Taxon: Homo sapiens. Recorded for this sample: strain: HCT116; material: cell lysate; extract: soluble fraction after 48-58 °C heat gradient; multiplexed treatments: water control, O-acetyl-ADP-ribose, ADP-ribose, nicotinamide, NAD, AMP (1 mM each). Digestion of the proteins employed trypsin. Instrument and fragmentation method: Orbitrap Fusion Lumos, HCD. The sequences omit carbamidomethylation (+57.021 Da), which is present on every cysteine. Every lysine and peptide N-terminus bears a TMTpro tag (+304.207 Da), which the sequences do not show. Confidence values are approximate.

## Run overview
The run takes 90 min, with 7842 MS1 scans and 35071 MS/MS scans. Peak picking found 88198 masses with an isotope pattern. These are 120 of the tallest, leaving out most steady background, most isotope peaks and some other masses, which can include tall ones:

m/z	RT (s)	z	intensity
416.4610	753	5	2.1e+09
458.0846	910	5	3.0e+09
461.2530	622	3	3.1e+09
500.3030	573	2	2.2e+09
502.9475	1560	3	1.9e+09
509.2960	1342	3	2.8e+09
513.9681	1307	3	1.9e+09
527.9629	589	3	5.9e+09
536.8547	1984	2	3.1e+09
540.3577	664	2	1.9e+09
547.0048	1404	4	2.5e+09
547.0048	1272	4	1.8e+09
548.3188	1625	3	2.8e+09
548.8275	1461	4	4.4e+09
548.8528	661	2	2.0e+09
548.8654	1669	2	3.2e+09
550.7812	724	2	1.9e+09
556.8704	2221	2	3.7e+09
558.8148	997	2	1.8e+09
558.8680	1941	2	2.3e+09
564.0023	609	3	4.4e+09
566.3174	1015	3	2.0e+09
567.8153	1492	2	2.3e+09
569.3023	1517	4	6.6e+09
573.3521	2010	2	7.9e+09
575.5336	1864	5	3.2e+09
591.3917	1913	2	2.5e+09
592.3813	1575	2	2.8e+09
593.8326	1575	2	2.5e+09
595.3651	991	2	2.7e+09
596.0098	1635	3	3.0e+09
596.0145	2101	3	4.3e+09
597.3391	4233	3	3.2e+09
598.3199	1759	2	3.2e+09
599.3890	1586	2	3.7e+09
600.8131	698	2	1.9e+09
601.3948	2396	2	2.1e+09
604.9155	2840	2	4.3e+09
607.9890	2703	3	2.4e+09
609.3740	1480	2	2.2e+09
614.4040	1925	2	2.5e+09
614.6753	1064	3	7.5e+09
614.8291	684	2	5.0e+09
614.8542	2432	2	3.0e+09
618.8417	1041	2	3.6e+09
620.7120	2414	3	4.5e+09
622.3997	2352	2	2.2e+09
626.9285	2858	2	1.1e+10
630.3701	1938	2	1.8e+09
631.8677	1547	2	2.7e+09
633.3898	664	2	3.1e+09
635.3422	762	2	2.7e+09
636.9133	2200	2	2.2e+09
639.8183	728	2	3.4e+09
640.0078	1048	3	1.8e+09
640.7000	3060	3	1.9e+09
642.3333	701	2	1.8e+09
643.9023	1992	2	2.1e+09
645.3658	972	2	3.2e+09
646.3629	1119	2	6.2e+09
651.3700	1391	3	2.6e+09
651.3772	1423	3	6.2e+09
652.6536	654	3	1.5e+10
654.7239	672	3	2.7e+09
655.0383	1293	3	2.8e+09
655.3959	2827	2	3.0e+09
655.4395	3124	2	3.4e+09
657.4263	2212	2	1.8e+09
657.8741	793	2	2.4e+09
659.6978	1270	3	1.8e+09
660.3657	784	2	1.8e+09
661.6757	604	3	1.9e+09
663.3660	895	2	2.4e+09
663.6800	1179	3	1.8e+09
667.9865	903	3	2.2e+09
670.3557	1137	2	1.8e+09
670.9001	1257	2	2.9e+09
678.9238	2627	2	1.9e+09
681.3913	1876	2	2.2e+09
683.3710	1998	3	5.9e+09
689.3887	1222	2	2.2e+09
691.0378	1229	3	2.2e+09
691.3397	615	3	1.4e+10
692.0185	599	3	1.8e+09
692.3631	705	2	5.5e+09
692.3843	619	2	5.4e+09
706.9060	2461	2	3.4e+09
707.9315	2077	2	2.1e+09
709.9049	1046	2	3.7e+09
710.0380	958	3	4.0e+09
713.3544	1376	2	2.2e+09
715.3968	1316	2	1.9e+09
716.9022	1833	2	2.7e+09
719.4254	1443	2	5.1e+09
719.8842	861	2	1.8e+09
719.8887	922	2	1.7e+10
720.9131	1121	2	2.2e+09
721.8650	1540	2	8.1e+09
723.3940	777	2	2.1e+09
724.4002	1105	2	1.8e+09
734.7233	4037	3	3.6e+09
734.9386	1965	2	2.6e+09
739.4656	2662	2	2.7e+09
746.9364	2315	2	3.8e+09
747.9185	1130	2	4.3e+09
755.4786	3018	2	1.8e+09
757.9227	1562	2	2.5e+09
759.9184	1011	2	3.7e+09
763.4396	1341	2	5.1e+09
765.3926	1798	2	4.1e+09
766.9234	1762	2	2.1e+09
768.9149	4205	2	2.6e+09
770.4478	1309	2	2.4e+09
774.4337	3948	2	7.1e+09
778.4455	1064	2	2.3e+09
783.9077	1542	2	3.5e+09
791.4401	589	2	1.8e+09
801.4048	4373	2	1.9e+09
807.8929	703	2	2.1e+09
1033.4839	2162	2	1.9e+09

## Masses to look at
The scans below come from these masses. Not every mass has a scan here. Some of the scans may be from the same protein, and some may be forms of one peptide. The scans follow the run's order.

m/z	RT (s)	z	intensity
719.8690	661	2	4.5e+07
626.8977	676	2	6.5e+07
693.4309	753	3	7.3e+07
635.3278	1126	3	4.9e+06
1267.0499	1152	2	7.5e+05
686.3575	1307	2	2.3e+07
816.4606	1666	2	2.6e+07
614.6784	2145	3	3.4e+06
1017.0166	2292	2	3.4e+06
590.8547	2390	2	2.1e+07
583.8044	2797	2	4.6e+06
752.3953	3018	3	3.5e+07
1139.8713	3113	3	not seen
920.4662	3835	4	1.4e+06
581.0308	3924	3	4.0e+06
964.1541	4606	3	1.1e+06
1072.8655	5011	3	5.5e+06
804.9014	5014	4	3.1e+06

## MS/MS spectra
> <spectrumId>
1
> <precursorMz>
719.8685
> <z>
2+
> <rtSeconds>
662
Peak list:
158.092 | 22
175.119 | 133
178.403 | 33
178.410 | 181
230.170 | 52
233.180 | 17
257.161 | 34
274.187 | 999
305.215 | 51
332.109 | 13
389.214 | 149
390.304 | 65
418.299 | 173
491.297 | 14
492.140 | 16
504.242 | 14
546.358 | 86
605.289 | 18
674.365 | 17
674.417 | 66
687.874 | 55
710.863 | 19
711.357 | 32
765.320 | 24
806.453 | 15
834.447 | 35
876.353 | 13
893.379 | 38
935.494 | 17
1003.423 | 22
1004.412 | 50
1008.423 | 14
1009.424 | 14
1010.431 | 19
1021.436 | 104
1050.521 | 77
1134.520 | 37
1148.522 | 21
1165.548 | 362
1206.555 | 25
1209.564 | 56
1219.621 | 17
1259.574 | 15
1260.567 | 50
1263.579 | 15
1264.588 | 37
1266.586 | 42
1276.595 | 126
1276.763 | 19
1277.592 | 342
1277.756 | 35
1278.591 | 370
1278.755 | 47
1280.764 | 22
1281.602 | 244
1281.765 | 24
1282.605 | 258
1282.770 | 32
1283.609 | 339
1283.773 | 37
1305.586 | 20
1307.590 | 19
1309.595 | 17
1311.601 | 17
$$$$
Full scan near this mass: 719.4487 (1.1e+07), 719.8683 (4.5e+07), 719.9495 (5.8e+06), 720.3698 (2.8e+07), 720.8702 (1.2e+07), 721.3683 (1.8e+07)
Peak assignments:
175.119 → y1
274.187 → y2
389.214 → y3
504.242 → y4
605.289 → y5
765.320 → y6
893.379 → y7
1021.436 → y8
418.299 → b1
546.358 → b2
674.417 → b3
834.447 → b4
935.494 → b5
1050.521 → b6
1165.548 → b7
158.092 → y1-NH3
257.161 → y2-NH3
876.353 → y7-NH3
1003.423 → y8-H2O
1004.412 → y8-NH3
1148.522 → b7-NH3
390.304 → a1
806.453 → a4
710.863 → prec-H2O²⁺
711.357 → prec-NH3²⁺
332.109 → int TDD
492.140 → int CTDD
305.215 → tag ion
Top candidate: IQQCTDDVR
Probability correct: 0.99
From: Coactosin-like protein (COTL1, Q14019)

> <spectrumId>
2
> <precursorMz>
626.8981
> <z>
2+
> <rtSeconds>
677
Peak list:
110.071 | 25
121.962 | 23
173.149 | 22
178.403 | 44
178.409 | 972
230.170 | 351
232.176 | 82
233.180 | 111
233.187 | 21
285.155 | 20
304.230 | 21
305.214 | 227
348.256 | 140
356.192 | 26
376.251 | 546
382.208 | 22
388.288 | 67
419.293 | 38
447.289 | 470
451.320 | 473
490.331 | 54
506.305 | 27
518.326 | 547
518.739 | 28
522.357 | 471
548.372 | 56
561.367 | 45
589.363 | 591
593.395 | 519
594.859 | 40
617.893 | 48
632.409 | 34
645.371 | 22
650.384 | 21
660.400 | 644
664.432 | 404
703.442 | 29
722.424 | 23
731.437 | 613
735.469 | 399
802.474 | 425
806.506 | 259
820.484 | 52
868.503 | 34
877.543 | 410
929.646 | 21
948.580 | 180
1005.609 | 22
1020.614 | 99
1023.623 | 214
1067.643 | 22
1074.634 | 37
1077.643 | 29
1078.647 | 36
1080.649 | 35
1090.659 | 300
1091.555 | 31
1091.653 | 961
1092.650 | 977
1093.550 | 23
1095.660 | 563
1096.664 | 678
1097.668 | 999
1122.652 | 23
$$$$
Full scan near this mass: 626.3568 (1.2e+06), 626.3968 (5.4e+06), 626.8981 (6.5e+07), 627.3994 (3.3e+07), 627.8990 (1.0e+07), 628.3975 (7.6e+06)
Peak assignments:
451.320 → y1
522.357 → y2
593.395 → y3
664.432 → y4
735.469 → y5
806.506 → y6
877.543 → y7
376.251 → b1
447.289 → b2
518.326 → b3
589.363 → b4
660.400 → b5
731.437 → b6
802.474 → b7
348.256 → a1
419.293 → a2
490.331 → a3
561.367 → a4
632.409 → a5
703.442 → a6
617.893 → prec-H2O²⁺
285.155 → int AAAA
305.214 → tag ion
Top candidate: AAAAAAAK
Probability correct: 0.99
From: Cyclin-dependent kinase 12 (CDK12, Q9NYV4) (or a close relative)

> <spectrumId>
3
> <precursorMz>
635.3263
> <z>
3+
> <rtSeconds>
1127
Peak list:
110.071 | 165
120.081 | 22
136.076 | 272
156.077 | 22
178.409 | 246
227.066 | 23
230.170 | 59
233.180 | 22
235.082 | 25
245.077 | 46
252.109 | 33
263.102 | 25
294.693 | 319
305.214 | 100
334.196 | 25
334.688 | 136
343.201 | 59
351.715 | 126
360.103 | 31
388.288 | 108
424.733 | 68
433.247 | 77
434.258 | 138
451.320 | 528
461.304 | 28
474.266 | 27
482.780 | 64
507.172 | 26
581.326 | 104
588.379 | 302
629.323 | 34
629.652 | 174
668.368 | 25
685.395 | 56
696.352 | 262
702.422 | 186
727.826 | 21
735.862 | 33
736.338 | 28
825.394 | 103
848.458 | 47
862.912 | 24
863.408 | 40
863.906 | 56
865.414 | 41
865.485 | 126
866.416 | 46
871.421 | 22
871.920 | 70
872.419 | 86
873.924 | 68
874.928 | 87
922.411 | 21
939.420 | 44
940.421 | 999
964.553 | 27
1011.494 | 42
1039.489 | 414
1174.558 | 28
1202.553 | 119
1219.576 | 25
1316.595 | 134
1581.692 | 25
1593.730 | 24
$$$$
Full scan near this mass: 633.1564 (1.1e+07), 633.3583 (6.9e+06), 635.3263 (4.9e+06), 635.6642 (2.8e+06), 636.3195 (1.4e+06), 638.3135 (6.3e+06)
Peak assignments:
451.320 → y1
588.379 → y2
294.693 → y2²⁺
702.422 → y3
351.715 → y3²⁺
865.485 → y4
433.247 → y4²⁺
964.553 → y5
482.780 → y5²⁺
735.862 → y9²⁺
434.258 → b1
581.326 → b2
696.352 → b3
825.394 → b4
940.421 → b5
1039.489 → b6
1202.553 → b7
1316.595 → b8
685.395 → y3-NH3
343.201 → y3-NH3²⁺
848.458 → y4-NH3
424.733 → y4-NH3²⁺
474.266 → y5-NH3²⁺
922.411 → b5-H2O
1011.494 → a6
1174.558 → a7
629.323 → prec-H2O³⁺
629.652 → prec-NH3³⁺
227.066 → int DE-H2O
245.077 → int DE
252.109 → int NH
263.102 → int FD
360.103 → int DED
507.172 → int FDED
110.071 → immonium H
120.081 → immonium F
136.076 → immonium Y
305.214 → tag ion
Top candidate: EFDEDVYNHK
Probability correct: 0.99
From: Elongator complex protein 4 (ELP4, Q96EB1)

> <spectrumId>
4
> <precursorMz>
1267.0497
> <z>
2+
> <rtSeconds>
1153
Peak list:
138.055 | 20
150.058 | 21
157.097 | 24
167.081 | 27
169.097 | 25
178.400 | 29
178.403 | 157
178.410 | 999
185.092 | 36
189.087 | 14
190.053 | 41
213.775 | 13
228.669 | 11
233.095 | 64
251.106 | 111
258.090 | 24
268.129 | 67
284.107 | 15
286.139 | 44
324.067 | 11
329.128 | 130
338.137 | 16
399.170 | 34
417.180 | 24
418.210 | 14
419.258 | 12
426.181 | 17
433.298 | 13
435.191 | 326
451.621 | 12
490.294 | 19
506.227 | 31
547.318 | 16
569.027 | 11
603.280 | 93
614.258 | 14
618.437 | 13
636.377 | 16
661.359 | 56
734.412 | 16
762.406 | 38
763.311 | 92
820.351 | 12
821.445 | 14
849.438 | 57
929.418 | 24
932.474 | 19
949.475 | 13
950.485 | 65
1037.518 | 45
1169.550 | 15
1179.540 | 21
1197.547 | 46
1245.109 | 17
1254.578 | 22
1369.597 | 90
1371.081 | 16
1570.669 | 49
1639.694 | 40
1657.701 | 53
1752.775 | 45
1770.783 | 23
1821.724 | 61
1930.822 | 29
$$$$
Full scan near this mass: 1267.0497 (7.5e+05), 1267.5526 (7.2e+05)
Peak assignments:
150.058 → y1
251.106 → y2
338.137 → y3
435.191 → y4
506.227 → y5
603.280 → y6
763.311 → y7
419.258 → b2
490.294 → b3
547.318 → b4
661.359 → b5
762.406 → b6
849.438 → b7
950.485 → b8
1037.518 → b9
1197.547 → b10
1254.578 → b11
1369.597 → b12
1570.669 → b14
1657.701 → b15
1770.783 → b16
1930.822 → b17
233.095 → y2-H2O
417.180 → y4-H2O
932.474 → b8-H2O
1179.540 → b10-H2O
1639.694 → b15-H2O
1752.775 → b16-H2O
734.412 → a6
821.445 → a7
1169.550 → a10
157.097 → int PS-CO
167.081 → int PS-H2O
169.097 → int PA
185.092 → int PS
189.087 → int TS
258.090 → int CP
268.129 → int PST-H2O
286.139 → int PST
329.128 → int CPA
426.181 → int CPAP
Top candidate: GGAGNTSTSCGDSNSICPAPSTM
Probability correct: 0.99
From: Ribose-5-phosphate isomerase (RPIA, P49247)

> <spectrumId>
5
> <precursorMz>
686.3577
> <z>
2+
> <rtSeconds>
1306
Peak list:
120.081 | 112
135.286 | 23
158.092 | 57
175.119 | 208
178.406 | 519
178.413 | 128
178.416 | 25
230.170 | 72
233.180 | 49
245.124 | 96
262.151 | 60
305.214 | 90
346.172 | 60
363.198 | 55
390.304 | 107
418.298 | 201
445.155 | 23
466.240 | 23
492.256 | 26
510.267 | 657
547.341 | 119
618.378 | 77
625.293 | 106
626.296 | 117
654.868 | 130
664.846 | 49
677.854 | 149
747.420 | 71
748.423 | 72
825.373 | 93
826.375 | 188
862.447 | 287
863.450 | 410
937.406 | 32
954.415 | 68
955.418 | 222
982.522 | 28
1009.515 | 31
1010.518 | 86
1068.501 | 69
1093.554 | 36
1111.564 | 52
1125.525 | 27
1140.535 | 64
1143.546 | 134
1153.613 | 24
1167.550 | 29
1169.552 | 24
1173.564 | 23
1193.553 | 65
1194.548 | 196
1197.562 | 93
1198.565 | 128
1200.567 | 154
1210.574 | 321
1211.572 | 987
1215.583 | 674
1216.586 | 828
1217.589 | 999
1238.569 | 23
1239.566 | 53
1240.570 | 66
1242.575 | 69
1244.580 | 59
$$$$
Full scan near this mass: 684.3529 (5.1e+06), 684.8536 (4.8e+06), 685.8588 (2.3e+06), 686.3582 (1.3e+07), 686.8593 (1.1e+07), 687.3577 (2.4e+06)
Peak assignments:
175.119 → y1
262.151 → y2
363.198 → y3
510.267 → y4
625.293 → y5
825.373 → y7
954.415 → y8
418.298 → b1
547.341 → b2
618.378 → b3
747.420 → b4
862.447 → b5
1009.515 → b6
158.092 → y1-NH3
245.124 → y2-NH3
346.172 → y3-NH3
492.256 → y4-H2O
390.304 → a1
445.155 → int EAED
120.081 → immonium F
305.214 → tag ion
Top candidate: IEAEDFTSR
Probability correct: 0.99
From: Transcription initiation factor TFIID subunit 4 (TAF4, O00268)

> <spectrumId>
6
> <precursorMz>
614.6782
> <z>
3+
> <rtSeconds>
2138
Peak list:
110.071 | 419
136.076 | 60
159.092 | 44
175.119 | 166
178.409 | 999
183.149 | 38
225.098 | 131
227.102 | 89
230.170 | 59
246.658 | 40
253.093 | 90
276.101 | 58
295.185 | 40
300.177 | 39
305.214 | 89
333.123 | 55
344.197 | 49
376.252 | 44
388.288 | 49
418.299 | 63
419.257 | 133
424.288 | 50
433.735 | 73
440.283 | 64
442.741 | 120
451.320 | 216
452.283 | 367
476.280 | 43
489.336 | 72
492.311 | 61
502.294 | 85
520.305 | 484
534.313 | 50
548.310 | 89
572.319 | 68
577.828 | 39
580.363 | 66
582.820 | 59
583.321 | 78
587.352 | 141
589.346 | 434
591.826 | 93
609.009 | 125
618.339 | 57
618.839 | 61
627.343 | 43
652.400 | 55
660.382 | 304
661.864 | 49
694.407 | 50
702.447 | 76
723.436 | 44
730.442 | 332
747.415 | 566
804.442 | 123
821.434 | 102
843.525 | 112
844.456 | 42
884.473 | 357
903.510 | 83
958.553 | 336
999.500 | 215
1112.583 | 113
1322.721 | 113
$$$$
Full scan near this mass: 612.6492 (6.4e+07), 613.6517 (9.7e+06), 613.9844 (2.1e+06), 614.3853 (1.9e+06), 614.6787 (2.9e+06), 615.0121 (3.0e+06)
Peak assignments:
175.119 → y1
589.346 → y5
660.382 → y6
747.415 → y7
884.473 → y8
442.741 → y8²⁺
999.500 → y9
1112.583 → y10
1322.721 → y12
661.864 → y12²⁺
419.257 → b1
520.305 → b2
730.442 → b4
843.525 → b5
958.553 → b6
548.310 → b7²⁺
591.826 → b8²⁺
627.343 → b9²⁺
572.319 → y5-NH3
433.735 → y8-H2O²⁺
502.294 → b2-H2O
582.820 → b8-H2O²⁺
618.339 → b9-H2O²⁺
492.311 → a2
702.447 → a4
609.009 → prec-NH3³⁺
225.098 → int HS
253.093 → int DH
344.197 → int PFV
110.071 → immonium H
305.214 → tag ion
583.321 → b8-H2O²⁺ 13C
618.839 → b9-H2O²⁺ 13C
Top candidate: NTPLLDHSAPFVAR
Probability correct: 0.99
From: Protein phosphatase 1 regulatory subunit 37 (PPP1R37, O75864)

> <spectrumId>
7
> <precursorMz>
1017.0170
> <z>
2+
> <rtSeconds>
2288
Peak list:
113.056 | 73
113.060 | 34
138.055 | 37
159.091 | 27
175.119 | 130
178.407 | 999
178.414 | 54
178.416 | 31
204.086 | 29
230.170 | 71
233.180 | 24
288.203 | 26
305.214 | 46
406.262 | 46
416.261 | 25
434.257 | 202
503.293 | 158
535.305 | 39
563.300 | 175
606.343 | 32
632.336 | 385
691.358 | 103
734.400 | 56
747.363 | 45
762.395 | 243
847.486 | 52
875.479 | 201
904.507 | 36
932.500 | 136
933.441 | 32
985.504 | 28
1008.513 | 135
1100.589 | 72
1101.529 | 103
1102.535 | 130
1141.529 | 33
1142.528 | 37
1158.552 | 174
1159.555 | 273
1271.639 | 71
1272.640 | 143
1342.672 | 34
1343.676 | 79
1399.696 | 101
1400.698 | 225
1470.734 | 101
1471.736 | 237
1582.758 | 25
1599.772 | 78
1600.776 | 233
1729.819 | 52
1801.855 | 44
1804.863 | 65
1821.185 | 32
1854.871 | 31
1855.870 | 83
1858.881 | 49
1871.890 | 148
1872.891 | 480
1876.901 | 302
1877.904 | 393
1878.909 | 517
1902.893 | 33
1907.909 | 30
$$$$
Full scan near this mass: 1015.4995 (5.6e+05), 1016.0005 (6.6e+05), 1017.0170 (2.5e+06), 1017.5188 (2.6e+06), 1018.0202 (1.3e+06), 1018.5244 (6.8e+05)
Peak assignments:
175.119 → y1
288.203 → y2
416.261 → y3
503.293 → y4
632.336 → y5
747.363 → y6
933.441 → y7
1101.529 → y9
1158.552 → y10
1271.639 → y11
1342.672 → y12
1399.696 → y13
1470.734 → y14
1599.772 → y15
434.257 → b1
563.300 → b2
691.358 → b4
762.395 → b5
875.479 → b6
932.500 → b7
1100.589 → b9
1141.529 → y10-NH3
1582.758 → y15-NH3
406.262 → a1
535.305 → a2
606.343 → a3
734.400 → a5
847.486 → a6
904.507 → a7
159.091 → immonium W
305.214 → tag ion
1102.535 → y9 13C
1142.528 → y10-NH3 13C
Top candidate: EEAGALGPAWDESQLR
Probability correct: 0.99
From: Hypoxia-inducible factor 1-alpha inhibitor (HIF1AN, Q9NWT6)

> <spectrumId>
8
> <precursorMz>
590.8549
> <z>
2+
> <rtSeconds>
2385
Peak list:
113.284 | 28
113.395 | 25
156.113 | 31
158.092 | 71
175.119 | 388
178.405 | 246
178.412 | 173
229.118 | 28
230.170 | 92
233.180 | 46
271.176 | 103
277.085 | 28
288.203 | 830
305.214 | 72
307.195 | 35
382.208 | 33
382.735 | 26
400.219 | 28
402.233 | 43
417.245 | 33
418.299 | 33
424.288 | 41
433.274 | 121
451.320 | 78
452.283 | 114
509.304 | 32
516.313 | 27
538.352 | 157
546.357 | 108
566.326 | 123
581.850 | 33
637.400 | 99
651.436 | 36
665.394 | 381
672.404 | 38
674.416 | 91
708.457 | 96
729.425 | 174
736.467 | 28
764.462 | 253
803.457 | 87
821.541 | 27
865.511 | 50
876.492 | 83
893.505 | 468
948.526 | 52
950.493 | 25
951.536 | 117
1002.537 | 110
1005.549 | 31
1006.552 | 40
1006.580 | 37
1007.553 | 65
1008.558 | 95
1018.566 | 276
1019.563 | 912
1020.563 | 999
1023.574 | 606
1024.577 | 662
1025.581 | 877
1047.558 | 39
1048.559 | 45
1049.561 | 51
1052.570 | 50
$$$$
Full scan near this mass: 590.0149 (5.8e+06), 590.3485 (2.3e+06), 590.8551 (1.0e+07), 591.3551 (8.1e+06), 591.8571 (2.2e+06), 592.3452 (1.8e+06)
Peak assignments:
175.119 → y1
288.203 → y2
417.245 → y3
516.313 → y4
672.404 → y6
729.425 → y7
452.283 → b1
509.304 → b2
566.326 → b3
665.394 → b4
764.462 → b5
893.505 → b6
1006.580 → b7
158.092 → y1-NH3
271.176 → y2-NH3
400.219 → y3-NH3
424.288 → a1
637.400 → a4
736.467 → a5
865.511 → a6
581.850 → prec-H2O²⁺
305.214 → tag ion
Top candidate: FGGVVELR
Probability correct: 0.99
From: Ribose-5-phosphate isomerase (RPIA, P49247)
Likely interfering peptide: QLQEM(+15.99)LGLSK (3+, m/z 591.02): y1 451.320, y2 538.352, b2 546.357, y3 651.436, b3 674.416, y4 708.457, b4 803.457, y5 821.541, b5 950.493

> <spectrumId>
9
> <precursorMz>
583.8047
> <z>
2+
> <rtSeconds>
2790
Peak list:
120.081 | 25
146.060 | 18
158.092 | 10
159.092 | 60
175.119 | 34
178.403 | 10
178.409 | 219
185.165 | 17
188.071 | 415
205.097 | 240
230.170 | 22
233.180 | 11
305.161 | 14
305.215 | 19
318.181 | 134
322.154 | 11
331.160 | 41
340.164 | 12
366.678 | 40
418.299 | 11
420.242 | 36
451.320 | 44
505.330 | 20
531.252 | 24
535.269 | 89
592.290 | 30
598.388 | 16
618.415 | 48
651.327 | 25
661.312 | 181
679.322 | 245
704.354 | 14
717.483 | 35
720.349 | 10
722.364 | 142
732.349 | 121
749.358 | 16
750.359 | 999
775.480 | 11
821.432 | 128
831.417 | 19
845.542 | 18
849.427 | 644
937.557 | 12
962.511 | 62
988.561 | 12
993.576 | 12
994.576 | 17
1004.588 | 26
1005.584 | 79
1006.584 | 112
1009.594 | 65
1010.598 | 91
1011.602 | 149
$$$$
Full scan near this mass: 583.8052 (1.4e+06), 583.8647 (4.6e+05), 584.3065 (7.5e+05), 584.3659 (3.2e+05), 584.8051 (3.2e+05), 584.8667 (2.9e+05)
Peak assignments:
205.097 → y1
318.181 → y2
420.242 → b1
535.269 → b2
592.290 → b3
679.322 → b4
750.359 → b5
849.427 → b6
962.511 → b7
661.312 → b4-H2O
732.349 → b5-H2O
831.417 → b6-H2O
651.327 → a4
722.364 → a5
821.432 → a6
159.092 → immonium W
305.215 → tag ion
Top candidate: DDGSAVIW
Probability correct: 0.99
From: Coactosin-like protein (COTL1, Q14019)

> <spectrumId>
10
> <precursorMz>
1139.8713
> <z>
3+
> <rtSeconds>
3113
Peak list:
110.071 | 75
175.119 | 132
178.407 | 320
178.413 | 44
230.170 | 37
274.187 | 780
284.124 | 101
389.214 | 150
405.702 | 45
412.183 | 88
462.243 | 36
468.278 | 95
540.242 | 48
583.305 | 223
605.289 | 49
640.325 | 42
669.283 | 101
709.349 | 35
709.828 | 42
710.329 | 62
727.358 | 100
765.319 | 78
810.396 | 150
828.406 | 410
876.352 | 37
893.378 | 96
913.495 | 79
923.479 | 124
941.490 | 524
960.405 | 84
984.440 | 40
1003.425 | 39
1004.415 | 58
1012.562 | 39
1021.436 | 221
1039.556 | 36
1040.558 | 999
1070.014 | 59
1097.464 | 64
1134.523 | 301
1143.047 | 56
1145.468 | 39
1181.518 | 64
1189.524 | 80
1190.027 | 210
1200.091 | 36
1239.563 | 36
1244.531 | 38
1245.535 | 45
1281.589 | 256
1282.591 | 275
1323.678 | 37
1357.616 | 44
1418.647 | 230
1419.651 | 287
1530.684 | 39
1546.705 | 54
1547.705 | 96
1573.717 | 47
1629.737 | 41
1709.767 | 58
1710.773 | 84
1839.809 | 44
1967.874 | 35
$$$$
Compared with scan 1, this peptide measures about 1978.87 Da heavier. Recurring here: that scan's y1, y2, y3, y5, y6, y7 and y8.
Peak assignments:
175.119 → y1
274.187 → y2
389.214 → y3
605.289 → y5
765.319 → y6
893.378 → y7
1021.436 → y8
1134.523 → y9
1281.589 → y10
1418.647 → y11
709.828 → y11²⁺
1546.705 → y12
1709.767 → y13
1189.524 → y20²⁺
468.278 → b1
583.305 → b2
640.325 → b3
727.358 → b4
828.406 → b5
941.490 → b6
1040.558 → b7
1323.678 → b10
876.352 → y7-NH3
1003.425 → y8-H2O
1004.415 → y8-NH3
709.349 → b4-H2O
810.396 → b5-H2O
923.479 → b6-H2O
913.495 → a6
1012.562 → a7
284.124 → int PGE
412.183 → int PGEQ
540.242 → int PGEQGA
110.071 → immonium H
710.329 → y11²⁺ 13C
1190.027 → y20²⁺ 13C
1282.591 → y10 13C
1419.651 → y11 13C
1547.705 → y12 13C
1710.773 → y13 13C
Top candidate: YDGSTIVPGEQGAEYQHFIQQCTDDVR
Probability correct: 0.99
From: Coactosin-like protein (COTL1, Q14019)

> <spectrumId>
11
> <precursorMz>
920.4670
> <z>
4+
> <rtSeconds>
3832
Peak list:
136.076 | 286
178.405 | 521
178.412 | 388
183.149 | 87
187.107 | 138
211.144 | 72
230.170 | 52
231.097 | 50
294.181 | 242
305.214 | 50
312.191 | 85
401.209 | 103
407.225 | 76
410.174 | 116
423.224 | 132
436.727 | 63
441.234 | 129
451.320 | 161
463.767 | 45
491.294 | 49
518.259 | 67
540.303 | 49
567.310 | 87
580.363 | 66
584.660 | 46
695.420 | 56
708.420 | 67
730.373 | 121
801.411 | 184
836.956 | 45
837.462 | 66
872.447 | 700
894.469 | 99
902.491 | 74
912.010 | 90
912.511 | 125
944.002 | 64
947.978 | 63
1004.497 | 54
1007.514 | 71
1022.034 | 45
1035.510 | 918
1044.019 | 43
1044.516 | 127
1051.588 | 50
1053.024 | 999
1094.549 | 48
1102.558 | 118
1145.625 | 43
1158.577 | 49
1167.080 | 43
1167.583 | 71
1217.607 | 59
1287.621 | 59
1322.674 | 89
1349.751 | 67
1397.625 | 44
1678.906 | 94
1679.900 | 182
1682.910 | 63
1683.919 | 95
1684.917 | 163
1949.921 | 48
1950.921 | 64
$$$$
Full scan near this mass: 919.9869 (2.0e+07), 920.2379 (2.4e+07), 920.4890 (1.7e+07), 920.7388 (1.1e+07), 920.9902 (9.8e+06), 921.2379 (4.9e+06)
Peak assignments:
451.320 → y1
580.363 → y2
708.420 → y3
837.462 → y4
1004.497 → y15²⁺
1053.024 → y16²⁺
1102.558 → y17²⁺
1167.080 → y18²⁺
1217.607 → y19²⁺
1322.674 → y21²⁺
567.310 → b2
730.373 → b3
801.411 → b4
872.447 → b5
1035.510 → b6
1044.019 → y16-H2O²⁺
1044.516 → y16-NH3²⁺
1158.577 → y18-NH3²⁺
1007.514 → a6
183.149 → int PL-CO
211.144 → int PL
231.097 → int TE
294.181 → int PLT-H2O
312.191 → int PLT
441.234 → int PLTE
540.303 → int PLTEV
136.076 → immonium Y
305.214 → tag ion
1167.583 → y18²⁺ 13C
Top candidate: DFYAAYPLTEVPNGSNEDRGEVLEQEK
Probability correct: 0.99
From: Polycomb group RING finger protein 2 (PCGF2, P35227)

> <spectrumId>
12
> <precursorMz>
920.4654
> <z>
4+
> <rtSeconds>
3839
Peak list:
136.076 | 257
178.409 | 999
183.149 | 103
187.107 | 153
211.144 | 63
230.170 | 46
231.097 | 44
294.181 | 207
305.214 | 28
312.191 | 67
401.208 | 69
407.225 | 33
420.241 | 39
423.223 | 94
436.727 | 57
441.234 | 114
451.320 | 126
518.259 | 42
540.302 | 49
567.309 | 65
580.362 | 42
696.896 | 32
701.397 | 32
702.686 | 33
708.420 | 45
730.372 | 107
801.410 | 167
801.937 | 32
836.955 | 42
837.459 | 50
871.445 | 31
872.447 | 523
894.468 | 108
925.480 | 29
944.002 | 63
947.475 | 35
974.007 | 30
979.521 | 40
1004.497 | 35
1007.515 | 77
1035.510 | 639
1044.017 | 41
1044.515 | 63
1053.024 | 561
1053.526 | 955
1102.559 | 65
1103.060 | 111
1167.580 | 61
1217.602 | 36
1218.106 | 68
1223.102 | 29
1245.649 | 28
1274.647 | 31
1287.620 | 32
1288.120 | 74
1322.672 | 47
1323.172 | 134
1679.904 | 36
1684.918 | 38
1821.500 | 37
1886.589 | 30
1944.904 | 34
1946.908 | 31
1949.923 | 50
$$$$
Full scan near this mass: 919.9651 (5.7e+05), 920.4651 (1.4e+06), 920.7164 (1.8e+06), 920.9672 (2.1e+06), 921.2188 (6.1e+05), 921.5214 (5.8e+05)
Same precursor as scan 11 and at about the same time. The peaks in common include that scan's y2, y3, y4, y15²⁺, y16²⁺, y17²⁺, y19²⁺ and y21²⁺.
Peak assignments:
451.320 → y1
580.362 → y2
708.420 → y3
837.459 → y4
947.475 → y14²⁺
1004.497 → y15²⁺
1053.024 → y16²⁺
1102.559 → y17²⁺
1217.602 → y19²⁺
1322.672 → y21²⁺
420.241 → b1
567.309 → b2
730.372 → b3
801.410 → b4
872.447 → b5
1035.510 → b6
1245.649 → b8
1044.017 → y16-H2O²⁺
1044.515 → y16-NH3²⁺
1007.515 → a6
294.181 → int PLT-H2O
312.191 → int PLT
441.234 → int PLTE
540.302 → int PLTEV
136.076 → immonium Y
305.214 → tag ion
1053.526 → y16²⁺ 13C
1103.060 → y17²⁺ 13C
1218.106 → y19²⁺ 13C
1323.172 → y21²⁺ 13C
Top candidate: DFYAAYPLTEVPNGSNEDRGEVLEQEK
Probability correct: 0.99
From: Polycomb group RING finger protein 2 (PCGF2, P35227)

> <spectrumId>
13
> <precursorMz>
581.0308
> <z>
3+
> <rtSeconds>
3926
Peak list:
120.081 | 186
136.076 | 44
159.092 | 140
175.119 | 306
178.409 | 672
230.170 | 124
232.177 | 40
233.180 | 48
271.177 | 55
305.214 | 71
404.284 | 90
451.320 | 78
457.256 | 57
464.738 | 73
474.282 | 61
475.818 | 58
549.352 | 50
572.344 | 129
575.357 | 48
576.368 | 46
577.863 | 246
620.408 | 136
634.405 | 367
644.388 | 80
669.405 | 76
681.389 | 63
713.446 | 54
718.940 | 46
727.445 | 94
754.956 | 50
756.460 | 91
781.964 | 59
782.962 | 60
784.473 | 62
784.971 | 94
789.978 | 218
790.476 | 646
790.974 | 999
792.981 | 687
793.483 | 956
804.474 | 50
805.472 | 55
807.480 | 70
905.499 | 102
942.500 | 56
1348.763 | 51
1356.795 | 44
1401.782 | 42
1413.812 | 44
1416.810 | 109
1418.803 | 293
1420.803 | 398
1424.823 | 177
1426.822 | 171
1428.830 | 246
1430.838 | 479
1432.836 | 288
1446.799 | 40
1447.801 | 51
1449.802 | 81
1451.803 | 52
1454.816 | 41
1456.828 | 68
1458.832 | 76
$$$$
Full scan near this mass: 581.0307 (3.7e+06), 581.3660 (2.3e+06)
Peak assignments:
175.119 → y1
474.282 → y3
644.388 → y5
905.499 → y7
669.405 → y8²⁺
404.284 → b1
475.818 → b3²⁺
549.352 → b4²⁺
577.863 → b5²⁺
634.405 → b6²⁺
727.445 → b7²⁺
271.177 → y2-NH3
457.256 → y3-NH3
575.357 → prec-NH3³⁺
120.081 → immonium F
159.092 → immonium W
305.214 → tag ion
Top candidate: VKNFGIWLR
Probability correct: 0.99
From: Large ribosomal subunit protein eL20 (RPL18A, Q02543)

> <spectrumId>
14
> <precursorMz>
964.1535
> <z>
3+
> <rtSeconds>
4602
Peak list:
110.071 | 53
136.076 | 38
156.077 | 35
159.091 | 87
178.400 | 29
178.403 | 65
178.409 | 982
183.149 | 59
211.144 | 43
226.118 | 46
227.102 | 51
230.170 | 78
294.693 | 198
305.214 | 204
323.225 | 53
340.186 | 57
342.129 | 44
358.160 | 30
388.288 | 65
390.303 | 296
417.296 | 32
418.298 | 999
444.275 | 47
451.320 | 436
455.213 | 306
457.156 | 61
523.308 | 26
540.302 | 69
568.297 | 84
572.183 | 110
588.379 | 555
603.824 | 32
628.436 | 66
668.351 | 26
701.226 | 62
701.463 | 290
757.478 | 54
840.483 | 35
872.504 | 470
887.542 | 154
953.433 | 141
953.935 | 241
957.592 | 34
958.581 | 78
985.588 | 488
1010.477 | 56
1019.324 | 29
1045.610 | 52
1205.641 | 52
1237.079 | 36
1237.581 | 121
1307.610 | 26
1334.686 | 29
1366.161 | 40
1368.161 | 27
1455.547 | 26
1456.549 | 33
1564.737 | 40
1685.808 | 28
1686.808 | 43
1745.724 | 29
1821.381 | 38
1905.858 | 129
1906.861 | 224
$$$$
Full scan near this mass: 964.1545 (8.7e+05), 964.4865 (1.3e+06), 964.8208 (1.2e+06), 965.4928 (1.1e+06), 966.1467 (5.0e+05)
Peak assignments:
451.320 → y1
588.379 → y2
294.693 → y2²⁺
701.463 → y3
887.542 → y4
444.275 → y4²⁺
958.581 → y5
1045.610 → y6
523.308 → y6²⁺
1205.641 → y7
1334.686 → y8
1564.737 → y10
1905.858 → y13
953.433 → y13²⁺
1237.079 → y18²⁺
418.298 → b1
628.436 → b3
757.478 → b4
872.504 → b5
985.588 → b6
1685.808 → b12
390.303 → a1
957.592 → a6
183.149 → int PL-CO
211.144 → int PL
227.102 → int PE
340.186 → int PLE
342.129 → int PED
358.160 → int LED
455.213 → int PLED
457.156 → int PEDD
568.297 → int PLEDI
572.183 → int PEDDD
701.226 → int PEDDDE
110.071 → immonium H
159.091 → immonium W
305.214 → tag ion
953.935 → y13²⁺ 13C
1686.808 → b12 13C
1906.861 → y13 13C
Top candidate: IPLEDIPEDDDECSAWLHK
Probability correct: 0.99
From: 1-acyl-sn-glycerol-3-phosphate acyltransferase delta (AGPAT4, Q9NRZ5)

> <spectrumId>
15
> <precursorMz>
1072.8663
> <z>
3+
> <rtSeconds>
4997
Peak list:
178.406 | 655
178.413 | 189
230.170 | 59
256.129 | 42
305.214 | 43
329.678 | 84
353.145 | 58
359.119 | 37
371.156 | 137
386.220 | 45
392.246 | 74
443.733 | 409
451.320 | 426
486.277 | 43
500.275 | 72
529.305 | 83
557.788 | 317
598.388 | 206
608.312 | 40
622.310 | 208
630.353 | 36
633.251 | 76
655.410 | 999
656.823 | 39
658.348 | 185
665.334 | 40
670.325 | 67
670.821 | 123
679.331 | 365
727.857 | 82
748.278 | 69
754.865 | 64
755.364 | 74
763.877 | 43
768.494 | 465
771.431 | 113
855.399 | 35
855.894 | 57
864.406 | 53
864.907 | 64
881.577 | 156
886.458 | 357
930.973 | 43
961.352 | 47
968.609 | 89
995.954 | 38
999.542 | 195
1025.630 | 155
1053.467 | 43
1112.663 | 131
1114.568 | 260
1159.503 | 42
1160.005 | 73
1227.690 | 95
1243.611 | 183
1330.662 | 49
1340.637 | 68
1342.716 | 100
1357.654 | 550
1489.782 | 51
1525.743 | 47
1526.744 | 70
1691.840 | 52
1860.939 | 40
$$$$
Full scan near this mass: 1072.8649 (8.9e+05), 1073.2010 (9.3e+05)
Peak assignments:
451.320 → y1
598.388 → y2
655.410 → y3
768.494 → y4
881.577 → y5
968.609 → y6
1025.630 → y7
1112.663 → y8
1227.690 → y9
1342.716 → y10
1489.782 → y11
1691.840 → y13
392.246 → b1
529.305 → b2
658.348 → b3
329.678 → b3²⁺
771.431 → b4
386.220 → b4²⁺
886.458 → b5
443.733 → b5²⁺
999.542 → b6
500.275 → b6²⁺
1114.568 → b7
557.788 → b7²⁺
1243.611 → b8
622.310 → b8²⁺
1357.654 → b9
679.331 → b9²⁺
727.857 → b10²⁺
1525.743 → b11
864.406 → b13²⁺
1340.637 → b9-NH3
670.325 → b9-H2O²⁺
670.821 → b9-NH3²⁺
754.865 → b11-NH3²⁺
855.399 → b13-H2O²⁺
855.894 → b13-NH3²⁺
1159.503 → b19-H2O²⁺
1160.005 → b19-NH3²⁺
630.353 → a3
256.129 → int PAS
359.119 → int DEN
371.156 → int PASD
633.251 → int PASDFD
305.214 → tag ion
755.364 → b11-NH3²⁺ 13C
864.907 → b13²⁺ 13C
1526.744 → b11 13C
Top candidate: SHELDIDENPASDFDDSGSLLGFK
Probability correct: 0.99
From: Trimethylguanosine synthase (TGS1, Q96RS0)

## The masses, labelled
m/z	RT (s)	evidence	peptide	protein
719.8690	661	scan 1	IQQCTDDVR	COTL1
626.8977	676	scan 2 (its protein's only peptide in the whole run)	AAAAAAAK	CDK12 (or a close relative) (rests on one peptide)
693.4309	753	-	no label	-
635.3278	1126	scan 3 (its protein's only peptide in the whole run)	EFDEDVYNHK	ELP4 (rests on one peptide)
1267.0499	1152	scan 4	GGAGNTSTSCGDSNSICPAPSTM	RPIA
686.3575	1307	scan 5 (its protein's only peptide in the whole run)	IEAEDFTSR	TAF4 (rests on one peptide)
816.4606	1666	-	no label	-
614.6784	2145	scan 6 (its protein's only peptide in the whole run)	NTPLLDHSAPFVAR	PPP1R37 (rests on one peptide)
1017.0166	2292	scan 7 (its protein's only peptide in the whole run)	EEAGALGPAWDESQLR	HIF1AN (rests on one peptide)
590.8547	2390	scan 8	FGGVVELR	RPIA
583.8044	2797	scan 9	DDGSAVIW	COTL1
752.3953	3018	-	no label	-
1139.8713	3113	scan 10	YDGSTIVPGEQGAEYQHFIQQCTDDVR	COTL1
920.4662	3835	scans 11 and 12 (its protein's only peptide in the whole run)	DFYAAYPLTEVPNGSNEDRGEVLEQEK	PCGF2 (rests on one peptide)
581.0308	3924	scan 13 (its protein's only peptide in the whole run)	VKNFGIWLR	RPL18A (rests on one peptide)
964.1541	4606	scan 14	IPLEDIPEDDDECSAWLHK	AGPAT4
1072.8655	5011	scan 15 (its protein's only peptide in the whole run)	SHELDIDENPASDFDDSGSLLGFK	TGS1 (rests on one peptide)
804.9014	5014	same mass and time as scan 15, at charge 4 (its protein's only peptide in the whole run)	SHELDIDENPASDFDDSGSLLGFK	TGS1 (rests on one peptide)

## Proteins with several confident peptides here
- Scans 1, 9 and 10: 3 peptides of Coactosin-like protein (COTL1, Q14019). These scans cover residues 19-26 and 31-57 of its 142 residues.
- Scans 4 and 8: 2 peptides of Ribose-5-phosphate isomerase (RPIA, P49247). These scans cover residues 53-75 and 233-240 of its 311 residues.